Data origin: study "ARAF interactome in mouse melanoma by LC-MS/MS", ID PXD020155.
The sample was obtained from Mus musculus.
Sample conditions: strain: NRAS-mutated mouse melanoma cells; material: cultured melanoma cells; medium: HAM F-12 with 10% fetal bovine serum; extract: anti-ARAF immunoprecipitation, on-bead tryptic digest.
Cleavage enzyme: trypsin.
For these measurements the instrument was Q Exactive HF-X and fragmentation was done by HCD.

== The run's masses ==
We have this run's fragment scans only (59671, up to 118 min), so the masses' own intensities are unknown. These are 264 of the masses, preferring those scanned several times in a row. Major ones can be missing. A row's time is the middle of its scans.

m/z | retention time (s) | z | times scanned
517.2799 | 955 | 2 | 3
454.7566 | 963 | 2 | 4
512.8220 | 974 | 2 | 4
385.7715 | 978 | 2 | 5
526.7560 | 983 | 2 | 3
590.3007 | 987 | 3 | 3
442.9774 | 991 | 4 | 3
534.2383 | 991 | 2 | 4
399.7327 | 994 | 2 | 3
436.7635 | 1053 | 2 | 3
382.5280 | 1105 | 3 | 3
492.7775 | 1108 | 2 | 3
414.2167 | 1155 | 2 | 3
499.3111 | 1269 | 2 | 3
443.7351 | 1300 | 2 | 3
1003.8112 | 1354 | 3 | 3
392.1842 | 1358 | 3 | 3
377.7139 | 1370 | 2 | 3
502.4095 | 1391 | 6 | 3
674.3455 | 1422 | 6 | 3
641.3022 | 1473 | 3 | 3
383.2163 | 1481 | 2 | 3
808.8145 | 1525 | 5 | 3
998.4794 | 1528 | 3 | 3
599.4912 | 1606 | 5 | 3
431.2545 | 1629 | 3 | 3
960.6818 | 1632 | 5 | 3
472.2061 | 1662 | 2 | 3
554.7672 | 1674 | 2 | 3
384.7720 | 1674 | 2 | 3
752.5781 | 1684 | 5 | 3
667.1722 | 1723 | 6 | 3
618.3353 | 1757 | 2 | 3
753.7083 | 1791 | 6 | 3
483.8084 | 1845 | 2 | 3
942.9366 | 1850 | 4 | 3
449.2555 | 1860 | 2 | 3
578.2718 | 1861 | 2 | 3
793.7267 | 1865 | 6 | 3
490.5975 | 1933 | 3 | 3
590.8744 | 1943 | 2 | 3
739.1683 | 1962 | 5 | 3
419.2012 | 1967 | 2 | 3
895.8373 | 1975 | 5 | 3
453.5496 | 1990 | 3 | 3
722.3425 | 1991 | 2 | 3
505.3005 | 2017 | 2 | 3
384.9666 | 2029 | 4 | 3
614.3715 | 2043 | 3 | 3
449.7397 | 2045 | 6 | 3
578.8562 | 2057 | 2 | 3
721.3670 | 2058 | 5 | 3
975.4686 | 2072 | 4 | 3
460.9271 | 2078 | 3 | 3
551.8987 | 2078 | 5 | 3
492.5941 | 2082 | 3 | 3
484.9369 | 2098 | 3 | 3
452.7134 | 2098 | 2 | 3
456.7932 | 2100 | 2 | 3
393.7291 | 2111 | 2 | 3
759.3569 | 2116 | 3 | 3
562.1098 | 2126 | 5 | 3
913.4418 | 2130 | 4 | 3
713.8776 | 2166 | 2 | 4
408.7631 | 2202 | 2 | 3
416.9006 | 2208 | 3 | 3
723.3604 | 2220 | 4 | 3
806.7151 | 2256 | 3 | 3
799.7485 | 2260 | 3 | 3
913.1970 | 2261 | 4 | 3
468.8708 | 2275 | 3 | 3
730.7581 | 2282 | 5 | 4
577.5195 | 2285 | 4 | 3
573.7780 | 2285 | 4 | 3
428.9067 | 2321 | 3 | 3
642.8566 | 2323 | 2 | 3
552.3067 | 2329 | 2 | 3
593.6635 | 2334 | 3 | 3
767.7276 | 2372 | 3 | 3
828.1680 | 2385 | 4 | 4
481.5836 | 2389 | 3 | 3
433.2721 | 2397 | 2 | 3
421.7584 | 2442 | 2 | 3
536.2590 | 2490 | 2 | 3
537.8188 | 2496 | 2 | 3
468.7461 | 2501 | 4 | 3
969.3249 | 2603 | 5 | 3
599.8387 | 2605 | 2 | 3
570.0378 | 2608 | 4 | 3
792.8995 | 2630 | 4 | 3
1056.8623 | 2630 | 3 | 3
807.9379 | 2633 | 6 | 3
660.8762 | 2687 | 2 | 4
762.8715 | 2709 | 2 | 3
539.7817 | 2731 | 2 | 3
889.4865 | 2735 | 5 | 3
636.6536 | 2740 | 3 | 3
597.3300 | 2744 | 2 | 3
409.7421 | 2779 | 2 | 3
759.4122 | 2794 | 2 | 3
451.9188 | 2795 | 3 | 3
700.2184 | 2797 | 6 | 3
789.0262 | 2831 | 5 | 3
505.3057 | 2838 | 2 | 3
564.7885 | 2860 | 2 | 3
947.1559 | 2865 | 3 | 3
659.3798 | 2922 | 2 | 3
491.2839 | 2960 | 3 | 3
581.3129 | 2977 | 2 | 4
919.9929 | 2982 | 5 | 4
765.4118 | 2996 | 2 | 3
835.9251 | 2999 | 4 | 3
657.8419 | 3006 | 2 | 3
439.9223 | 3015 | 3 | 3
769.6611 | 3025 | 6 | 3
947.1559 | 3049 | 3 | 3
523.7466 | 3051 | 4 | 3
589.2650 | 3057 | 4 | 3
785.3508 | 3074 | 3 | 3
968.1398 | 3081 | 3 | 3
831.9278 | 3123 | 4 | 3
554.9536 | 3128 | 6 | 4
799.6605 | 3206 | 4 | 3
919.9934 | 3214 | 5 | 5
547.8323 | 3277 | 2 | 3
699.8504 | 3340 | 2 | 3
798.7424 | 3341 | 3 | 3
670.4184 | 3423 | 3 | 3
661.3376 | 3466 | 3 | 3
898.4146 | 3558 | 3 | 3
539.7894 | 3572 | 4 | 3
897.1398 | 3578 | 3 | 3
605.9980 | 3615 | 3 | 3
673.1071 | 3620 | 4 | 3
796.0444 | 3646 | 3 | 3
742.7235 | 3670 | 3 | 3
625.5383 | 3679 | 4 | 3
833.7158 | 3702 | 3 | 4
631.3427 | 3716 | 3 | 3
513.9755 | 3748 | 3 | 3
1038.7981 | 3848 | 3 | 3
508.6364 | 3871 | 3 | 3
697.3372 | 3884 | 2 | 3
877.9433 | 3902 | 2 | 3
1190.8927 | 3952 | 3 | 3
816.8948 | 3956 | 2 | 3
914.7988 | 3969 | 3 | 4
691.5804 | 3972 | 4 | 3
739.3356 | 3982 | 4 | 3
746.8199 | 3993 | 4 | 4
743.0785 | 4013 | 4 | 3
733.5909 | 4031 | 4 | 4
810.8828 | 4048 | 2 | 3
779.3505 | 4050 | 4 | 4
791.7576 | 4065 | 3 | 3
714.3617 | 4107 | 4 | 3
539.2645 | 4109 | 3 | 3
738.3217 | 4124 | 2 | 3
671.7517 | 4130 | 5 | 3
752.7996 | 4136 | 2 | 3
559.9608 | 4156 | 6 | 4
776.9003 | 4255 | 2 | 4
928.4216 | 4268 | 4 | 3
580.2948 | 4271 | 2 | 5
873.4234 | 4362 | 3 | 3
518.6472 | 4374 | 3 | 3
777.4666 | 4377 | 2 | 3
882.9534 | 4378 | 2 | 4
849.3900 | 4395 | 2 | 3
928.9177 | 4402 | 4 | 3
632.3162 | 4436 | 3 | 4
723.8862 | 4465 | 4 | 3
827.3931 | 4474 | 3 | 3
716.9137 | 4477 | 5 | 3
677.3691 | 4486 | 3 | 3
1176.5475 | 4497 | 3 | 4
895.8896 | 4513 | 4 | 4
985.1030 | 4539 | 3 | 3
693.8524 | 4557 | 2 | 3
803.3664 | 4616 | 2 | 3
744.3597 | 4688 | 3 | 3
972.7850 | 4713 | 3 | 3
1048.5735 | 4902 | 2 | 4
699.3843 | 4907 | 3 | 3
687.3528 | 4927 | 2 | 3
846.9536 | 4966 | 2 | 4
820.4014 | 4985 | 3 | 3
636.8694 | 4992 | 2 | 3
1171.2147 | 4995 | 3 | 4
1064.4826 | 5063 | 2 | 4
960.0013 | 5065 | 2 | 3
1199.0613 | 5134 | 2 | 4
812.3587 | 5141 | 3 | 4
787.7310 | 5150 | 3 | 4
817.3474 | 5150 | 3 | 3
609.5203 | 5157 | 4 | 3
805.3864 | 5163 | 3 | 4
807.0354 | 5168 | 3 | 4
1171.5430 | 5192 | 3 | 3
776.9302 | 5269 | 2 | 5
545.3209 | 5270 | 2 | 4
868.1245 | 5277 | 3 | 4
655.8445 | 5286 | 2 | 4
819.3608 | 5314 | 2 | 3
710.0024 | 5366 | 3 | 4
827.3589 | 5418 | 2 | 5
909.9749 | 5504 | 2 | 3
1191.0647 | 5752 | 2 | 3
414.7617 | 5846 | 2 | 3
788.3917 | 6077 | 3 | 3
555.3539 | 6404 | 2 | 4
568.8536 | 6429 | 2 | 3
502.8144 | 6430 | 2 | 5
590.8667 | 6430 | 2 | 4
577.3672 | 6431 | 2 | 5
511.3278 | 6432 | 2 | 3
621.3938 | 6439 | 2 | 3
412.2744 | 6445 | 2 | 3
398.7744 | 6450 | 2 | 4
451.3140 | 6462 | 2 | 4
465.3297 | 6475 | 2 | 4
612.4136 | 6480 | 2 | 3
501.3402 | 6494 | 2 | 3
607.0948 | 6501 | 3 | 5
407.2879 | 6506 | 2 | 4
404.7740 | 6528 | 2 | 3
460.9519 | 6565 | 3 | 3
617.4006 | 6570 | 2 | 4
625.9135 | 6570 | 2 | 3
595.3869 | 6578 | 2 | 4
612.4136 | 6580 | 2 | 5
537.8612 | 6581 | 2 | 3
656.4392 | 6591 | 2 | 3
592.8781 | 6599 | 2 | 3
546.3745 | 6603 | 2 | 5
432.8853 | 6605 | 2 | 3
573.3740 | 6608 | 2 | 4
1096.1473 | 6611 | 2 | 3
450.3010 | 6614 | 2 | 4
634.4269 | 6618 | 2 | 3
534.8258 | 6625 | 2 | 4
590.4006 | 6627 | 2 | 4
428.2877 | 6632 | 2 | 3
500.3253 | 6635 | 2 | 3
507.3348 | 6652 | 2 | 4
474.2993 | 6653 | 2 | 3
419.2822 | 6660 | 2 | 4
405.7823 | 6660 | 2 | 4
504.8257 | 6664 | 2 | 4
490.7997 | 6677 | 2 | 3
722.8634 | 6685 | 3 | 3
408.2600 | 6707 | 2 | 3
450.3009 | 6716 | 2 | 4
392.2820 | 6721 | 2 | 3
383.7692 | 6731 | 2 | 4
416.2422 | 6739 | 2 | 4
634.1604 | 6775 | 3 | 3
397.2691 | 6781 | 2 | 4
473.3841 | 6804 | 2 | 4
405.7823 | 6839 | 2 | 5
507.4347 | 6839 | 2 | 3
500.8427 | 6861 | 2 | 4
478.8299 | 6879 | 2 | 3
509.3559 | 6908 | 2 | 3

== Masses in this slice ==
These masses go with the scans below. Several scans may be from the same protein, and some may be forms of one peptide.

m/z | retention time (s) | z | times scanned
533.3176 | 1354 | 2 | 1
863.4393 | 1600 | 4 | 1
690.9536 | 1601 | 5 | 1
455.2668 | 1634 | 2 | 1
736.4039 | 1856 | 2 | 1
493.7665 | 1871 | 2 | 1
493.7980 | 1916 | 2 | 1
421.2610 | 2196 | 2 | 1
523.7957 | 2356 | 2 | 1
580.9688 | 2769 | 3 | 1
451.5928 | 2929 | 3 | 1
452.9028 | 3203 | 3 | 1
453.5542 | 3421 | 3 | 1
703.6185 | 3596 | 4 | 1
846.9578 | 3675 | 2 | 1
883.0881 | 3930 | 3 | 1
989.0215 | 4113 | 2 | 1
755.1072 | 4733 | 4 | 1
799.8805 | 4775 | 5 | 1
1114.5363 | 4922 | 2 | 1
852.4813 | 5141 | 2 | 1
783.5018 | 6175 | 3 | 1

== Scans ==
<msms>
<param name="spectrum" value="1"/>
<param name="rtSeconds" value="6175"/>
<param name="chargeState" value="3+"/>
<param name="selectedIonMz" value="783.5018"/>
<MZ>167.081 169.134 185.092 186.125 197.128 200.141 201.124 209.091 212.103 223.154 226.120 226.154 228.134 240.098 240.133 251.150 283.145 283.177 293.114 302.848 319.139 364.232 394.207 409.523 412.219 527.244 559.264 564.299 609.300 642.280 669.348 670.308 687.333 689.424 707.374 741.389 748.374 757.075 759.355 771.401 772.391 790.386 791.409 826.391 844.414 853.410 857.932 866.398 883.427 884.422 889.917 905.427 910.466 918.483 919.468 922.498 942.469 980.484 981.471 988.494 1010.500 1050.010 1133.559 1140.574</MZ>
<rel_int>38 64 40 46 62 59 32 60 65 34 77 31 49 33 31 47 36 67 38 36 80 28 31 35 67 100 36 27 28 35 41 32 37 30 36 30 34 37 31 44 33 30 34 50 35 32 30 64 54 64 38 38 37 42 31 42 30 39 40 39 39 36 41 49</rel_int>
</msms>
Best candidate: no reliable match

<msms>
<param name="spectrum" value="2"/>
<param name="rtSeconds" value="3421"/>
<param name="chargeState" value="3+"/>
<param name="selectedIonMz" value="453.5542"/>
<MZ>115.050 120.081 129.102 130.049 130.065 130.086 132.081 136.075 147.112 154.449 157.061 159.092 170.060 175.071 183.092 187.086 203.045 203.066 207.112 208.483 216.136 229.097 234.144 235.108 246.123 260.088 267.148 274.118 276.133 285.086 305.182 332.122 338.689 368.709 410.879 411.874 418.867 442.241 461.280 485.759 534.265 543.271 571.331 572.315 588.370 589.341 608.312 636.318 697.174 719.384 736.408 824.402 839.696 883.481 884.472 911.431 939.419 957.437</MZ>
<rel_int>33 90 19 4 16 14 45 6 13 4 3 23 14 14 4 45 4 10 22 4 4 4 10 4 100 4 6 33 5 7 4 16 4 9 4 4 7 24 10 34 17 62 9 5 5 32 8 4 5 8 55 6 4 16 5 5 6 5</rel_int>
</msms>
Best candidate: SWDSFFQRASK
How sure: 0.99
Source protein: 2-oxoglutarate dehydrogenase-like, mitochondrial (Ogdhl, B2RXT3)
Peaks accounted for:
147.11,y1
234.14,y2
305.18,y3
461.28,y4
589.34,y5
736.41,y6
368.71,y6(2+)
883.48,y7
442.24,y7(2+)
485.76,y8(2+)
543.27,y9(2+)
636.32,y10(2+)
274.12,b2
129.10,y1-H2O
130.09,y1-NH3
216.14,y2-H2O
571.33,y5-H2O
572.32,y5-NH3
719.38,y6-NH3
534.27,y9-H2O(2+)
246.12,a2
175.07,int(DS-CO)
203.07,int(DS)
207.11,int(SF-CO)
235.11,int(SF)
276.13,int(FQ)
120.08,immonium F
159.09,immonium W

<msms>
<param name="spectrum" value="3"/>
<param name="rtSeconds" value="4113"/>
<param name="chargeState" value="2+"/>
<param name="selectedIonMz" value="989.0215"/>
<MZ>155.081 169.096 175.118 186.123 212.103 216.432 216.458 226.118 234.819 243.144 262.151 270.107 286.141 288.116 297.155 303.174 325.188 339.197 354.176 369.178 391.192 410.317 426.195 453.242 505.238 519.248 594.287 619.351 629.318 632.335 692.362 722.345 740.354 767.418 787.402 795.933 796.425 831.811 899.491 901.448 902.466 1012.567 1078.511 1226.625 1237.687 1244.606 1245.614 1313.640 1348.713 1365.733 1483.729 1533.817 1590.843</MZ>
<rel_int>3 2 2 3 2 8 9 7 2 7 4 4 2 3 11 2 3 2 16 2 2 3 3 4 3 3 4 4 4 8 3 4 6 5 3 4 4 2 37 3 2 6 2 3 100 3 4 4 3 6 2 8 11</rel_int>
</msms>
Best candidate: EASVGPAQPQLPAVLQESR
How sure: 0.99
Source protein: 2-oxoglutarate dehydrogenase-like, mitochondrial (Ogdhl, B2RXT3)
Peaks accounted for:
175.12,y1
262.15,y2
391.19,y3
519.25,y4
632.34,y5
899.49,y8
1012.57,y9
1237.69,y11
619.35,y11(2+)
1365.73,y12
1533.82,y14
767.42,y14(2+)
1590.84,y15
795.93,y15(2+)
288.12,b3
740.35,b8
1348.71,y12-NH3
787.40,y15-NH3(2+)
270.11,b3-H2O
369.18,b4-H2O
426.20,b5-H2O
594.29,b7-H2O
722.35,b8-H2O
155.08,int(GP)
169.10,int(PA)
226.12,int(QP)
297.16,int(PAQ)
325.19,int(VGPA)
354.18,int(QPQ)

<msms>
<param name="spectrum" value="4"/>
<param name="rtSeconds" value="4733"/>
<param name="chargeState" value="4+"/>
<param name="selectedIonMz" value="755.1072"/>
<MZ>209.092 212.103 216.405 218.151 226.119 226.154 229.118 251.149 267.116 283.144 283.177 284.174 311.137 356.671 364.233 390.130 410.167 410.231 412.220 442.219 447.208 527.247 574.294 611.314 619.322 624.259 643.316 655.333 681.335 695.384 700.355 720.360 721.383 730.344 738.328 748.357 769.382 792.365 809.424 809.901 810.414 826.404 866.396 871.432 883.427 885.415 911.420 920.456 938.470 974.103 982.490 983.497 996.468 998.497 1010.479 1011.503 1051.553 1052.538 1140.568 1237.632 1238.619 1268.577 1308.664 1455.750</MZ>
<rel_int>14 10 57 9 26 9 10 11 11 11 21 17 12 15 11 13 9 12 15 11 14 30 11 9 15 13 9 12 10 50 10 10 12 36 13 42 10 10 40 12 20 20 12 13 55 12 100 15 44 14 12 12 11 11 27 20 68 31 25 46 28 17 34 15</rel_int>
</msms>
Best candidate: SRSGVSSSYVEEMYFAWLENPQSVHK
How sure: 0.99
Source protein: 2-oxoglutarate dehydrogenase-like, mitochondrial (Ogdhl, B2RXT3)
Peaks accounted for:
284.17,y2
695.38,y6
809.42,y7
938.47,y8
1051.55,y9
1237.63,y10
619.32,y10(2+)
1308.66,y11
1455.75,y12
809.90,y13(2+)
574.29,b6
748.36,b8
911.42,b9
1010.48,b10
1268.58,b12
920.46,y8-H2O
643.32,b7-H2O
730.34,b8-H2O
447.21,b9-H2O(2+)
720.36,a8
883.43,a9
982.49,a10
212.10,int(NP)
226.12,int(PQ)
229.12,int(VE)
283.14,int(YF-CO)
311.14,int(YF)
390.13,int(EEM)
412.22,int(PQSV)
983.50,a10+i

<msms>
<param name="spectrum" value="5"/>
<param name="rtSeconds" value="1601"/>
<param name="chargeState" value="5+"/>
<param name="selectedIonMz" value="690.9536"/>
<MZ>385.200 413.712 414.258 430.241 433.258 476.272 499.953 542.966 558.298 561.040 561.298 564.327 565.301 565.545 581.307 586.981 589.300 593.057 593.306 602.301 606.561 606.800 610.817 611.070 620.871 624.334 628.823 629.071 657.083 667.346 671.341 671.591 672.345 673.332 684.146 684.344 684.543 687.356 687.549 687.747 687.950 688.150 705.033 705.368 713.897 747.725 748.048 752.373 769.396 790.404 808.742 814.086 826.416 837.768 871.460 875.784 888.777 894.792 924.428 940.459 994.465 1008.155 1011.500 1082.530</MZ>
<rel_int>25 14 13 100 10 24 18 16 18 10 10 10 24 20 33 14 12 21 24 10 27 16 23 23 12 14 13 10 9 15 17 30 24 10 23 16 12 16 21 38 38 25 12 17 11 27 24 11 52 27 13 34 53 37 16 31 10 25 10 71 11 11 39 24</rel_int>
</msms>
Best candidate: RGPARPRPAPAIGEAEDKENQQAANGPNQPSAR
How sure: 0.99
Source protein: Y-box-binding protein 3 (Ybx3, Q9JKB3)
Peaks accounted for:
430.24,y4
558.30,y5
672.35,y6
769.40,y7
385.20,y7(2+)
826.42,y8
413.71,y8(2+)
940.46,y9
1011.50,y10
1082.53,y11
564.33,b11(2+)
620.87,b12(2+)
433.26,b13(3+)
713.90,b14(2+)
476.27,b14(3+)
499.95,b15(3+)
542.97,b16(3+)
871.46,b17(2+)
581.31,b17(3+)
705.03,b20(3+)
747.73,b21(3+)
790.40,b22(3+)
814.09,b23(3+)
837.77,b24(3+)
875.78,b25(3+)
894.79,b26(3+)
752.37,y7-NH3
994.47,y10-NH3
687.36,prec-H2O(5+)
687.55,prec-NH3(5+)
687.75,prec-NH3(5+)+i
687.95,prec-NH3(5+)+2i
688.15,prec-NH3(5+)+3i
705.37,b20(3+)+i

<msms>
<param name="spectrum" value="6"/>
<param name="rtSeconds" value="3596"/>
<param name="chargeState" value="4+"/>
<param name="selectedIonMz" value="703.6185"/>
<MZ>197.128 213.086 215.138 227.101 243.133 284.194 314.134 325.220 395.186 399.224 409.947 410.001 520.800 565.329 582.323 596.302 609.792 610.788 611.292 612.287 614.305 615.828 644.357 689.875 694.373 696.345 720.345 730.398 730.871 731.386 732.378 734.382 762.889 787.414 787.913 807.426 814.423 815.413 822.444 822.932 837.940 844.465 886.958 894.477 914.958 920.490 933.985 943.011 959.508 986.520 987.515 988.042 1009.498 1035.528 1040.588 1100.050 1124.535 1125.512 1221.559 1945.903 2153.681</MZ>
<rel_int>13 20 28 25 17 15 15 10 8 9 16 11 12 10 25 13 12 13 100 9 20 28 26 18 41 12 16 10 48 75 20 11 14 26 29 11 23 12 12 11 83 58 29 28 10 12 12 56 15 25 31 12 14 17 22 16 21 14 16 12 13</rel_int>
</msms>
Best candidate: AVLESNPESPITITEPYRTLSGHTAK
How sure: 0.90
Source protein: Gem-associated protein 5 (Gemin5, Q8BX17)
Peaks accounted for:
615.83,y11(2+)
730.87,y13(2+)
787.41,y14(2+)
837.94,y15(2+)
894.48,y16(2+)
943.01,y17(2+)
986.52,y18(2+)
284.19,b3
614.31,b6
596.30,b6-H2O
314.13,int(PES)
787.91,y14(2+)+i
Likely also present: TLVNKEEPPKELPPAEPVLSPLEGTK [z=4] - b2 215.14, y6 644.36, y7 731.39, b7 814.42, y8 844.47, y10 1040.59

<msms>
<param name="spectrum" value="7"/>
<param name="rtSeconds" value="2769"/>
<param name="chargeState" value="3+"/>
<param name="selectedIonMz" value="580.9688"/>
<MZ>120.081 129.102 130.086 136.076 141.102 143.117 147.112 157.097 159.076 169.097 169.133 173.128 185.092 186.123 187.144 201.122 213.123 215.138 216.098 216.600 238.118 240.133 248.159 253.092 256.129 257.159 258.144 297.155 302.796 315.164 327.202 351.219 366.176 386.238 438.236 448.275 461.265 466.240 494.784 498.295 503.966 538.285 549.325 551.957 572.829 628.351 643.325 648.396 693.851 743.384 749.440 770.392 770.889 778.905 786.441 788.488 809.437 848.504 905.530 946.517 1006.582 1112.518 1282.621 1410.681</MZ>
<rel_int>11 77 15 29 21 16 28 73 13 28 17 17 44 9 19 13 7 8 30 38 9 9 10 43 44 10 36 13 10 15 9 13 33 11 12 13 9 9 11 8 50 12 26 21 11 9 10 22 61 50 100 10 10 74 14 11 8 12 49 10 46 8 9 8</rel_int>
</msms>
Best candidate: SPAVTLNERFTSYQK
How sure: 0.90
Source protein: Bcl-2-associated transcription factor 1 (Bclaf1, Q8K019)
Peaks accounted for:
147.11,y1
438.24,y3
643.33,y10(2+)
693.85,y11(2+)
743.38,y12(2+)
778.91,y13(2+)
551.96,y14(3+)
185.09,b2
256.13,b3
129.10,y1-H2O
130.09,y1-NH3
257.16,y2-H2O
258.14,y2-NH3
770.39,y13-NH3(2+)
238.12,b3-H2O
157.10,a2
120.08,immonium F
136.08,immonium Y
770.89,y13-NH3(2+)+i
Likely also present: GVTGVTVTSITK [z=2] - y2 248.16, b4 315.16, y4 448.28, y5 549.33, y7 749.44, y8 848.50, y9 905.53, y10 1006.58

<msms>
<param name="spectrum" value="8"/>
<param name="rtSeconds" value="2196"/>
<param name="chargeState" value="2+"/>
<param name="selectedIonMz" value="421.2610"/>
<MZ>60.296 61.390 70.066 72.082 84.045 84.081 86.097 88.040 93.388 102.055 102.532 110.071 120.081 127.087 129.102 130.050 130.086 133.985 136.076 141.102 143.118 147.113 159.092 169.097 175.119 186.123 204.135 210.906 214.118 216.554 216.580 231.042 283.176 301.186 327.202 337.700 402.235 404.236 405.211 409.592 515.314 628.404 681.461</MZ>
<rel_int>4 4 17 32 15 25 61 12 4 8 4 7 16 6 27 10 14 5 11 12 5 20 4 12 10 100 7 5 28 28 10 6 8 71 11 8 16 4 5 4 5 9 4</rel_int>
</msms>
Best candidate: NVLITPGK
How sure: 0.99
Source protein: Proline-rich protein 11 (Prr11, Q8BHE0)
Peaks accounted for:
147.11,y1
204.14,y2
301.19,y3
402.24,y4
515.31,y5
628.40,y6
214.12,b2
327.20,b3
129.10,y1-H2O
130.09,y1-NH3
283.18,y3-H2O
186.12,a2
70.07,immonium P
72.08,immonium V
84.08,immonium K-NH3
86.10,immonium L/I

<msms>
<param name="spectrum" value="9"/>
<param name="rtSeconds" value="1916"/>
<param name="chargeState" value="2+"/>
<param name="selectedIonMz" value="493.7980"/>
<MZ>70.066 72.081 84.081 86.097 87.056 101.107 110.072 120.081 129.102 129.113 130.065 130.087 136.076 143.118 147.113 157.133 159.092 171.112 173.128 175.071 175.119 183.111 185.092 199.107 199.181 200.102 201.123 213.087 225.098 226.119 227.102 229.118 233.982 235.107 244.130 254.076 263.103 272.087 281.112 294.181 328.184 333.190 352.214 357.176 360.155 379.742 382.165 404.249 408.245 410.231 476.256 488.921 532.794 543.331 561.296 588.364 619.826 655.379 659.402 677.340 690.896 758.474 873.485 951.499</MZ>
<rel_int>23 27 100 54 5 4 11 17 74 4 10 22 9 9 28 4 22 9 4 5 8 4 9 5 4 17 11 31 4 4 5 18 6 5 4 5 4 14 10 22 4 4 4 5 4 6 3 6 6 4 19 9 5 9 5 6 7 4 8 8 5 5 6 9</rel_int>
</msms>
Best candidate: IDVAAIKEK
How sure: 0.98
Source protein: KRR1 small subunit processome component homolog (Krr1, Q8BGA5)
Peaks accounted for:
147.11,y1
404.25,y3
588.36,y5
659.40,y6
758.47,y7
379.74,y7(2+)
229.12,b2
328.18,b3
129.10,y1-H2O
130.09,y1-NH3
201.12,a2
357.18,int(DVAA)
72.08,immonium V
84.08,immonium K-NH3
86.10,immonium L/I
101.11,immonium K

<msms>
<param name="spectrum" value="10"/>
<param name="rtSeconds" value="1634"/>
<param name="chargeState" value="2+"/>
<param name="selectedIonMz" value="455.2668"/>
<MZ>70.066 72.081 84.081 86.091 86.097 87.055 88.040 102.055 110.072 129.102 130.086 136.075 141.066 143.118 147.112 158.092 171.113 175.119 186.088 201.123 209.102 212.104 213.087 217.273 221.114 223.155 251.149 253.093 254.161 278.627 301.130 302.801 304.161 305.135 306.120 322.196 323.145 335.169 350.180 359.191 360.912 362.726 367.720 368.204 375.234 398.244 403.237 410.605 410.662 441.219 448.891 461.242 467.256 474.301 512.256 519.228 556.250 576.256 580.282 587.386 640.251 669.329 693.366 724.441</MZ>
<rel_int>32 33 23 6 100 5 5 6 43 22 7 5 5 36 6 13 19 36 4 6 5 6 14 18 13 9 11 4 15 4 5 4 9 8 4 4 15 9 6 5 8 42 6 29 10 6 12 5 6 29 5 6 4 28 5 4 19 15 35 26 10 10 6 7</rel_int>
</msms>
Best candidate: NAHLVSLR
How sure: 0.99
Source protein: 2-oxoglutarate dehydrogenase-like, mitochondrial (Ogdhl, B2RXT3)
Peaks accounted for:
175.12,y1
375.23,y3
474.30,y4
587.39,y5
724.44,y6
362.73,y6(2+)
398.24,y7(2+)
186.09,b2
323.15,b3
305.14,b3-H2O
306.12,b3-NH3
87.06,a1
158.09,a2
201.12,int(SL)
209.10,int(AH)
223.16,int(HL-CO)
251.15,int(HL)
72.08,immonium V
86.10,immonium L/I
110.07,immonium H
Likely also present: RPNPDILDHER [z=3] - b2 254.16, y2 304.16, b3 368.20, y3 441.22, y4 556.25, b5 580.28, y5 669.33, b6 693.37

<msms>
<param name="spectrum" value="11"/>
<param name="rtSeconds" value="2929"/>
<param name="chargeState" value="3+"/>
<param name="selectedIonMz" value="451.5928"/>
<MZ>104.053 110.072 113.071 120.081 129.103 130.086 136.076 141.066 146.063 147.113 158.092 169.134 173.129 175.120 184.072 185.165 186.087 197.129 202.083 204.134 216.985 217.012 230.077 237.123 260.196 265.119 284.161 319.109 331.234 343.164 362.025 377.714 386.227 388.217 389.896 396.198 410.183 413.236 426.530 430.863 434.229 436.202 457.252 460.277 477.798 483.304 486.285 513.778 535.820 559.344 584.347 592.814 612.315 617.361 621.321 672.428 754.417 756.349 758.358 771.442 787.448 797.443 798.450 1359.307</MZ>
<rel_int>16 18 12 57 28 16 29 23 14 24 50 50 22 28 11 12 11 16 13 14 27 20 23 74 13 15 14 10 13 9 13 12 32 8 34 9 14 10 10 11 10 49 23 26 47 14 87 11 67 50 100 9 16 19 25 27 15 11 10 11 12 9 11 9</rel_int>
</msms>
Best candidate: NAPVSLPELTRR
How sure: 0.90
Source protein: Gem-associated protein 5 (Gemin5, Q8BX17)
Peaks accounted for:
175.12,y1
771.44,y6
386.23,y6(2+)
486.29,y8(2+)
535.82,y9(2+)
584.35,y10(2+)
186.09,b2
754.42,y6-NH3
377.71,y6-NH3(2+)
158.09,a2
284.16,int(PVS)

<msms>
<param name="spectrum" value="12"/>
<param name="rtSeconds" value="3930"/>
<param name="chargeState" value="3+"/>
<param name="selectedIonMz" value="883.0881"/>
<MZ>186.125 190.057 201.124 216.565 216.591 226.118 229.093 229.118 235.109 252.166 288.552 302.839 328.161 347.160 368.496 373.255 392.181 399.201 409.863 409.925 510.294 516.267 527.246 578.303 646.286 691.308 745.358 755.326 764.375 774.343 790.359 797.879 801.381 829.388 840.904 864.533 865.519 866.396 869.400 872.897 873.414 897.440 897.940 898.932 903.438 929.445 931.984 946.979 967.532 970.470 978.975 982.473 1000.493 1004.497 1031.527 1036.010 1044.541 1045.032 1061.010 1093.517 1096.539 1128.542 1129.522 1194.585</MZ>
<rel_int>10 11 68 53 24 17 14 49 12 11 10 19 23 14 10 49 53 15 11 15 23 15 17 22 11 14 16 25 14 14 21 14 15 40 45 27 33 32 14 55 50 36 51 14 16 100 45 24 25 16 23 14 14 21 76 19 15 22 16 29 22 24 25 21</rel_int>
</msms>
Best candidate: DLYANNVLSGGTTM(ox)YPGIADRM(ox)QK
How sure: 0.90
Source protein: Actin, aortic smooth muscle (Acta2, P62737) (or a close relative)
Peaks accounted for:
578.30,y4
764.38,y6
1031.53,y9
516.27,y9(2+)
1194.59,y10
829.39,y15(2+)
872.90,y16(2+)
929.45,y17(2+)
978.98,y18(2+)
1036.01,y19(2+)
1128.54,y21(2+)
229.12,b2
392.18,b3
691.31,b6
790.36,b7
967.53,y9-CH4SO
840.90,y16-CH4SO(2+)
897.44,y17-CH4SO(2+)
946.98,y18-CH4SO(2+)
970.47,y18-NH3(2+)
1096.54,y21-CH4SO(2+)
201.12,a2
328.16,int(NNV)
399.20,int(ANNV)
897.94,y17-CH4SO(2+)+i

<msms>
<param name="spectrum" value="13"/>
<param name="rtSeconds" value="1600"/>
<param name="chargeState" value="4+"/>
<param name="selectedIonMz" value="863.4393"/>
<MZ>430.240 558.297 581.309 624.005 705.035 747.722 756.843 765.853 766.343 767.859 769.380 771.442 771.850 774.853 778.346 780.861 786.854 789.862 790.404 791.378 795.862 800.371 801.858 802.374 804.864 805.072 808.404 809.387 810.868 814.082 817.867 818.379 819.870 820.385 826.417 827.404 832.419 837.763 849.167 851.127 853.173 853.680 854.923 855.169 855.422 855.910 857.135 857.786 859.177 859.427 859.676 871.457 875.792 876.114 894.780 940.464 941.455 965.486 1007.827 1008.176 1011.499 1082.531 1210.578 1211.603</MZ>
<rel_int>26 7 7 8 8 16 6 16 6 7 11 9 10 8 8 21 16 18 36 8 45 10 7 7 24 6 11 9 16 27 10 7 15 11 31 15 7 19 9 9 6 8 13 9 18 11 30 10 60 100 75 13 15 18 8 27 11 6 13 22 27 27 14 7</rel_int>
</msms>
The same neutral mass as scan 5, in a different charge state and at about the same time. Shared peaks include that scan's b26(3+), y4, y5, y7, y8, y9, y10 and y11.
Best candidate: RGPARPRPAPAIGEAEDKENQQAANGPNQPSAR
How sure: 0.90
Source protein: Y-box-binding protein 3 (Ybx3, Q9JKB3)
Peaks accounted for:
430.24,y4
558.30,y5
769.38,y7
826.42,y8
940.46,y9
1011.50,y10
1082.53,y11
1210.58,y12
791.38,y15(2+)
855.42,y16(2+)
871.46,b17(2+)
581.31,b17(3+)
624.01,b18(3+)
705.04,b20(3+)
747.72,b21(3+)
790.40,b22(3+)
814.08,b23(3+)
837.76,b24(3+)
875.79,b25(3+)
894.78,b26(3+)
1007.83,b29(3+)
808.40,y8-H2O
809.39,y8-NH3
1211.60,b23-H2O(2+)
859.18,prec-NH3(4+)
859.43,prec-NH3(4+)+i
859.68,prec-NH3(4+)+2i

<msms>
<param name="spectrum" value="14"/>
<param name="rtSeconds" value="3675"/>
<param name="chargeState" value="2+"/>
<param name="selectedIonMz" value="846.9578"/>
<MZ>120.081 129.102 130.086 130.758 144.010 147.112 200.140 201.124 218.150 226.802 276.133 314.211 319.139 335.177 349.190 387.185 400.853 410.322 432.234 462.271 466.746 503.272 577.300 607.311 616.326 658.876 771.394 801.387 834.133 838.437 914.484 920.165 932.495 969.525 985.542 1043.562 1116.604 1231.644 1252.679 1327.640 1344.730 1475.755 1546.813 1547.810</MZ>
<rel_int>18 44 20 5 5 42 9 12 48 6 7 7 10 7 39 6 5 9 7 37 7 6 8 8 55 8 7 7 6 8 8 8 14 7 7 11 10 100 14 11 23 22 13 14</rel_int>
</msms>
Best candidate: FQRAITGASLADIMAK
How sure: 0.99
Source protein: Large ribosomal subunit protein eL24 (Rpl24, Q8BP67)
Peaks accounted for:
147.11,y1
218.15,y2
349.19,y3
462.27,y4
577.30,y5
276.13,b2
432.23,b3
503.27,b4
932.50,b9
466.75,b9(2+)
1116.60,b11
1231.64,b12
616.33,b12(2+)
1344.73,b13
1475.76,b14
1546.81,b15
129.10,y1-H2O
130.09,y1-NH3
200.14,y2-H2O
201.12,y2-NH3
914.48,b9-H2O
607.31,b12-H2O(2+)
838.44,prec-NH3(2+)
387.19,int(SLAD)
120.08,immonium F
1547.81,b15+i

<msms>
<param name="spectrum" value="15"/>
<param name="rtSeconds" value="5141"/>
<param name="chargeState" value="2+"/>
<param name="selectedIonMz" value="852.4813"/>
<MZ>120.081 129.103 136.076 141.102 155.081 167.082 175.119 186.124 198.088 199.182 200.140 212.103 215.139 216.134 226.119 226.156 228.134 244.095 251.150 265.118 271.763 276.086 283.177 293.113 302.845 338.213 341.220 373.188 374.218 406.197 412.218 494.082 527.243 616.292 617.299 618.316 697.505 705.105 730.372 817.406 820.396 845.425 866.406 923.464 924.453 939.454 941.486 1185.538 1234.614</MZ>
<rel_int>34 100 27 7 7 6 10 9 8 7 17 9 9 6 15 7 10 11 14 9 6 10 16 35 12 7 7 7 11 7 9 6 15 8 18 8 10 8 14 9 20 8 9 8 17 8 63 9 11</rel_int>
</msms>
Best candidate: unidentified

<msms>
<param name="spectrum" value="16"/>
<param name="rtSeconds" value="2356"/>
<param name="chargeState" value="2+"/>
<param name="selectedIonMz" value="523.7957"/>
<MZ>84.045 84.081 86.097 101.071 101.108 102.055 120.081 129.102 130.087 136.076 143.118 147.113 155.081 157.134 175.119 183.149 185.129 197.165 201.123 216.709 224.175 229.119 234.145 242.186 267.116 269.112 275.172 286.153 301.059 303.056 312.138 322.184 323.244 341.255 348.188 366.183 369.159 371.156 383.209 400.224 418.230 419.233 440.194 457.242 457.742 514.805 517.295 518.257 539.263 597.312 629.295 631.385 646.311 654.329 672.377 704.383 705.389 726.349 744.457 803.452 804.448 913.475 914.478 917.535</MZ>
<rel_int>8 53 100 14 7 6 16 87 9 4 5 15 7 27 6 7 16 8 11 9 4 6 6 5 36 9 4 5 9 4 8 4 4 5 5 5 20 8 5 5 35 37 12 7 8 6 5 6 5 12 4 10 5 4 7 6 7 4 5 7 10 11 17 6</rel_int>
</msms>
Best candidate: not identified

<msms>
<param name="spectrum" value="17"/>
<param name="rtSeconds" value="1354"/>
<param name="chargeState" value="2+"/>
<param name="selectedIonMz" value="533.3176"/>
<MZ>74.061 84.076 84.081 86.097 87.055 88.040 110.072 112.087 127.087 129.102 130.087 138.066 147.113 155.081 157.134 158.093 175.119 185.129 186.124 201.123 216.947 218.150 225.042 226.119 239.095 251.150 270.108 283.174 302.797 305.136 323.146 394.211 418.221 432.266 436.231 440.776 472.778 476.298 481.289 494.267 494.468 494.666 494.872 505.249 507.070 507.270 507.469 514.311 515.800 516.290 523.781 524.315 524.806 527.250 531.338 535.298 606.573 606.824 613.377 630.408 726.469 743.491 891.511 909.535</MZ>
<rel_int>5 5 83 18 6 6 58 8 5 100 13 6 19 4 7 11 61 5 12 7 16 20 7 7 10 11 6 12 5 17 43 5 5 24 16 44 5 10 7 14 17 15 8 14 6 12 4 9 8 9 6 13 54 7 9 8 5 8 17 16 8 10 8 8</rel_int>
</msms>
Compared with scan 10, the neutral mass is about 156.10 Da heavier. Shared peaks include scan 10's b3 and y1. Shifted by that mass, divided by the ion's charge: scan 10's y3 to 531.34 (y4 here), y4 to 630.41 (y5 here), y5 to 743.49 (y6 here), y6(2+) to 440.78 (y7(2+) here), y7(2+) to 476.30 (y8(2+) here).
Best candidate: NAHLVSLRR
How sure: 0.99
Source protein: 2-oxoglutarate dehydrogenase-like, mitochondrial (Ogdhl, B2RXT3)
Peaks accounted for:
175.12,y1
531.34,y4
630.41,y5
743.49,y6
440.78,y7(2+)
476.30,y8(2+)
323.15,b3
436.23,b4
535.30,b5
891.51,b8
514.31,y4-NH3
613.38,y5-NH3
726.47,y6-NH3
432.27,y7-NH3(2+)
305.14,b3-H2O
418.22,b4-H2O
87.06,a1
158.09,a2
524.32,prec-H2O(2+)
524.81,prec-NH3(2+)
201.12,int(SL)
251.15,int(HL)
86.10,immonium L/I
110.07,immonium H
112.09,immonium R-NH3

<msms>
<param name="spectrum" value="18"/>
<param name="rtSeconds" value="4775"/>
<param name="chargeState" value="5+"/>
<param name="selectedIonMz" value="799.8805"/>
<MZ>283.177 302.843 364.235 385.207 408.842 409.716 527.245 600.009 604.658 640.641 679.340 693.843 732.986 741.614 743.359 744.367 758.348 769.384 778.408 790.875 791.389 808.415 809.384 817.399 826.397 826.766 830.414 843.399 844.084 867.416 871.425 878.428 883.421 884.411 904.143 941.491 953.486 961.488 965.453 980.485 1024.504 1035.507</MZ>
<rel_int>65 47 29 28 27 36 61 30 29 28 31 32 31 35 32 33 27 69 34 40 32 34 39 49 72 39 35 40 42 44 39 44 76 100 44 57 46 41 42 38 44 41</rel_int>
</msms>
Best candidate: none found

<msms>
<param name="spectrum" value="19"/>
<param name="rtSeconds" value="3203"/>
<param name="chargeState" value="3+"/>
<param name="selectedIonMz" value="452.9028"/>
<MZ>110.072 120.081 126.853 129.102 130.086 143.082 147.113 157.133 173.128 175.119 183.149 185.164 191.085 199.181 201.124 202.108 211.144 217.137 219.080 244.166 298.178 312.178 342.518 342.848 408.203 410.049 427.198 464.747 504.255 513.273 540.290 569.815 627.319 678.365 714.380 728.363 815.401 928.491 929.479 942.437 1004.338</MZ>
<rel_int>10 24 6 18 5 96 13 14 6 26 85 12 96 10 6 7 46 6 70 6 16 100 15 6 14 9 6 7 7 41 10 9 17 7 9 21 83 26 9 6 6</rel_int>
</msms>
Best candidate: SMLPLSTSLDHR
How sure: 0.99
Source protein: Gem-associated protein 5 (Gemin5, Q8BX17)
Peaks accounted for:
175.12,y1
312.18,y2
540.29,y4
627.32,y5
728.36,y6
815.40,y7
408.20,y7(2+)
928.49,y8
464.75,y8(2+)
513.27,y9(2+)
342.52,y9(3+)
569.82,y10(2+)
219.08,b2
191.09,a2
173.13,int(LS-CO)
183.15,int(LP-CO)
201.12,int(LS)
211.14,int(LP)
298.18,int(PLS)
110.07,immonium H

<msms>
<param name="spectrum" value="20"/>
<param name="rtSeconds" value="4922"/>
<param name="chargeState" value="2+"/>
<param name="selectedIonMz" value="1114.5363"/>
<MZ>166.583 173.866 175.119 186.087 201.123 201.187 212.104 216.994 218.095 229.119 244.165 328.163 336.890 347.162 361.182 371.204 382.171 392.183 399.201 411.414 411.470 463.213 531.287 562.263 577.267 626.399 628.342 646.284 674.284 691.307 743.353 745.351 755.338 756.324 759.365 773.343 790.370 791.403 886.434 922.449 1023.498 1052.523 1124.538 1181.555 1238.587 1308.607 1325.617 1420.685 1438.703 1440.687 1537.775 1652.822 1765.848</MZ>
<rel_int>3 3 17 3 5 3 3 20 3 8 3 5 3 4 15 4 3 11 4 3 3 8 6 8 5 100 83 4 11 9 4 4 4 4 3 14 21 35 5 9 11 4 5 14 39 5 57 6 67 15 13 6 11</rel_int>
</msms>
Against scan 12, this peptide measures about 419.18 Da lighter. Shared peaks include scan 12's b2, b3, b6 and b7.
Best candidate: DLYANNVLSGGTTMYPGIADR
How sure: 0.99
Source protein: Actin, aortic smooth muscle (Acta2, P62737) (or a close relative)
Peaks accounted for:
175.12,y1
361.18,y3
531.29,y5
628.34,y6
791.40,y7
922.45,y8
1023.50,y9
1124.54,y10
1181.56,y11
1238.59,y12
1325.62,y13
1438.70,y14
1537.78,y15
1765.85,y17
229.12,b2
392.18,b3
463.21,b4
577.27,b5
691.31,b6
790.37,b7
1308.61,y13-NH3
1420.69,y14-H2O
674.28,b6-NH3
773.34,b7-NH3
886.43,b8-NH3
201.12,a2
186.09,int(AN)
328.16,int(NNV)
399.20,int(ANNV)

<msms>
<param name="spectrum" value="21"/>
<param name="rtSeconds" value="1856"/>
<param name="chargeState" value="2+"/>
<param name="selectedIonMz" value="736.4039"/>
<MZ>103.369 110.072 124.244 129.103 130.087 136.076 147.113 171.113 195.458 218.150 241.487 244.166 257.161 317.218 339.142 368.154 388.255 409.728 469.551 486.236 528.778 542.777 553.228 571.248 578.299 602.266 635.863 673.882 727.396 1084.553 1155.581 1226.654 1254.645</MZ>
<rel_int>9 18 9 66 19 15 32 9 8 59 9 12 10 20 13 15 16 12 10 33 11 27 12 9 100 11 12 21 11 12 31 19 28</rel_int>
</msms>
Best candidate: SNHLYREAIAVAK
How sure: 0.99
Source protein: Gem-associated protein 5 (Gemin5, Q8BX17)
Peaks accounted for:
147.11,y1
218.15,y2
317.22,y3
388.26,y4
635.86,y11(2+)
339.14,b3
486.24,b8(2+)
1084.55,b9
542.78,b9(2+)
1155.58,b10
578.30,b10(2+)
1254.65,b11
129.10,y1-H2O
130.09,y1-NH3
1226.65,a11
727.40,prec-H2O(2+)
171.11,int(AV)
110.07,immonium H
136.08,immonium Y

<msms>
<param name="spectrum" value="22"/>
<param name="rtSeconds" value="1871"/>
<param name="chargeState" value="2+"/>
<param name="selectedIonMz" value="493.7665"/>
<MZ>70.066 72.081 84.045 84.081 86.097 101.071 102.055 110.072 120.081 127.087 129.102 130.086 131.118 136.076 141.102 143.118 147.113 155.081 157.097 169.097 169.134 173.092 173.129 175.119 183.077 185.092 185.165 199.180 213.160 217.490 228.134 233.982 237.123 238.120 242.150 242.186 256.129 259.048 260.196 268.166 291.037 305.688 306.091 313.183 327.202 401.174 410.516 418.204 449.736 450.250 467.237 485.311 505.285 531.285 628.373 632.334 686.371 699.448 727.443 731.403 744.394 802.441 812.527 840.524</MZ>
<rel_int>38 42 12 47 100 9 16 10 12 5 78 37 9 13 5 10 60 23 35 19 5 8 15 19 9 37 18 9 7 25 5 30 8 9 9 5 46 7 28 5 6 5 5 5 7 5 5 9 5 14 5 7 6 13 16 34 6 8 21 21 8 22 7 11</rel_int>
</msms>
Best candidate: SPAVTLNER
How sure: 0.99
Source protein: Bcl-2-associated transcription factor 1 (Bclaf1, Q8K019)
Peaks accounted for:
175.12,y1
418.20,y3
531.29,y4
632.33,y5
731.40,y6
802.44,y7
450.25,y8(2+)
185.09,b2
256.13,b3
401.17,y3-NH3
238.12,b3-H2O
157.10,a2
228.13,a3
268.17,int(PAV)
70.07,immonium P
72.08,immonium V
84.05,immonium E-H2O
86.10,immonium L/I
102.06,immonium E

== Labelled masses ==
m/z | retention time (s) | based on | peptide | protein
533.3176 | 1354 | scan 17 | NAHLVSLRR | Ogdhl
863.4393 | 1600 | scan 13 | RGPARPRPAPAIGEAEDKENQQAANGPNQPSAR | Ybx3
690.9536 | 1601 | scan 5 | RGPARPRPAPAIGEAEDKENQQAANGPNQPSAR | Ybx3
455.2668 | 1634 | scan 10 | NAHLVSLR | Ogdhl
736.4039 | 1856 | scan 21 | SNHLYREAIAVAK | Gemin5
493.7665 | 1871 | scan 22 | SPAVTLNER | Bclaf1
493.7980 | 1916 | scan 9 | IDVAAIKEK | Krr1
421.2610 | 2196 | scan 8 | NVLITPGK | Prr11
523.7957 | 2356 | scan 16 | unassigned | -
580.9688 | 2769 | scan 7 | SPAVTLNERFTSYQK | Bclaf1
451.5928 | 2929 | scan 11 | NAPVSLPELTRR | Gemin5
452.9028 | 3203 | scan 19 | SMLPLSTSLDHR | Gemin5
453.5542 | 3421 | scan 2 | SWDSFFQRASK | Ogdhl
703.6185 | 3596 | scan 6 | AVLESNPESPITITEPYRTLSGHTAK | Gemin5
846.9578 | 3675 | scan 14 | FQRAITGASLADIMAK | Rpl24
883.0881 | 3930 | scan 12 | DLYANNVLSGGTTM(ox)YPGIADRM(ox)QK | Acta2 (or a close relative)
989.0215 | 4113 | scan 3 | EASVGPAQPQLPAVLQESR | Ogdhl
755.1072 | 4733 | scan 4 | SRSGVSSSYVEEMYFAWLENPQSVHK | Ogdhl
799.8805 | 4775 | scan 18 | unassigned | -
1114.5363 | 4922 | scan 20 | DLYANNVLSGGTTMYPGIADR | Acta2 (or a close relative)
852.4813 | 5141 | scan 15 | unassigned | -
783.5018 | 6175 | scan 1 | unassigned | -

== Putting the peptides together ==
- Scans 2, 3, 4, 10 and 17: 5 peptides of 2-oxoglutarate dehydrogenase-like, mitochondrial (Ogdhl, B2RXT3). These scans cover residues 43-98 and 986-994 of its 1010 residues.
- Scans 6, 11, 19 and 21: 4 peptides of Gem-associated protein 5 (Gemin5, Q8BX17). These scans cover residues 616-641, 845-856, 999-1011 and 1420-1431 of its 1502 residues.
- Scans 7 and 22: 2 peptides of Bcl-2-associated transcription factor 1 (Bclaf1, Q8K019). These scans cover residues 621-635 of its 919 residues.
- Scans 12 and 20: 2 peptides of Actin, aortic smooth muscle (Acta2, P62737). These scans cover residues 294-317 of its 377 residues. Each could also come from a close relative.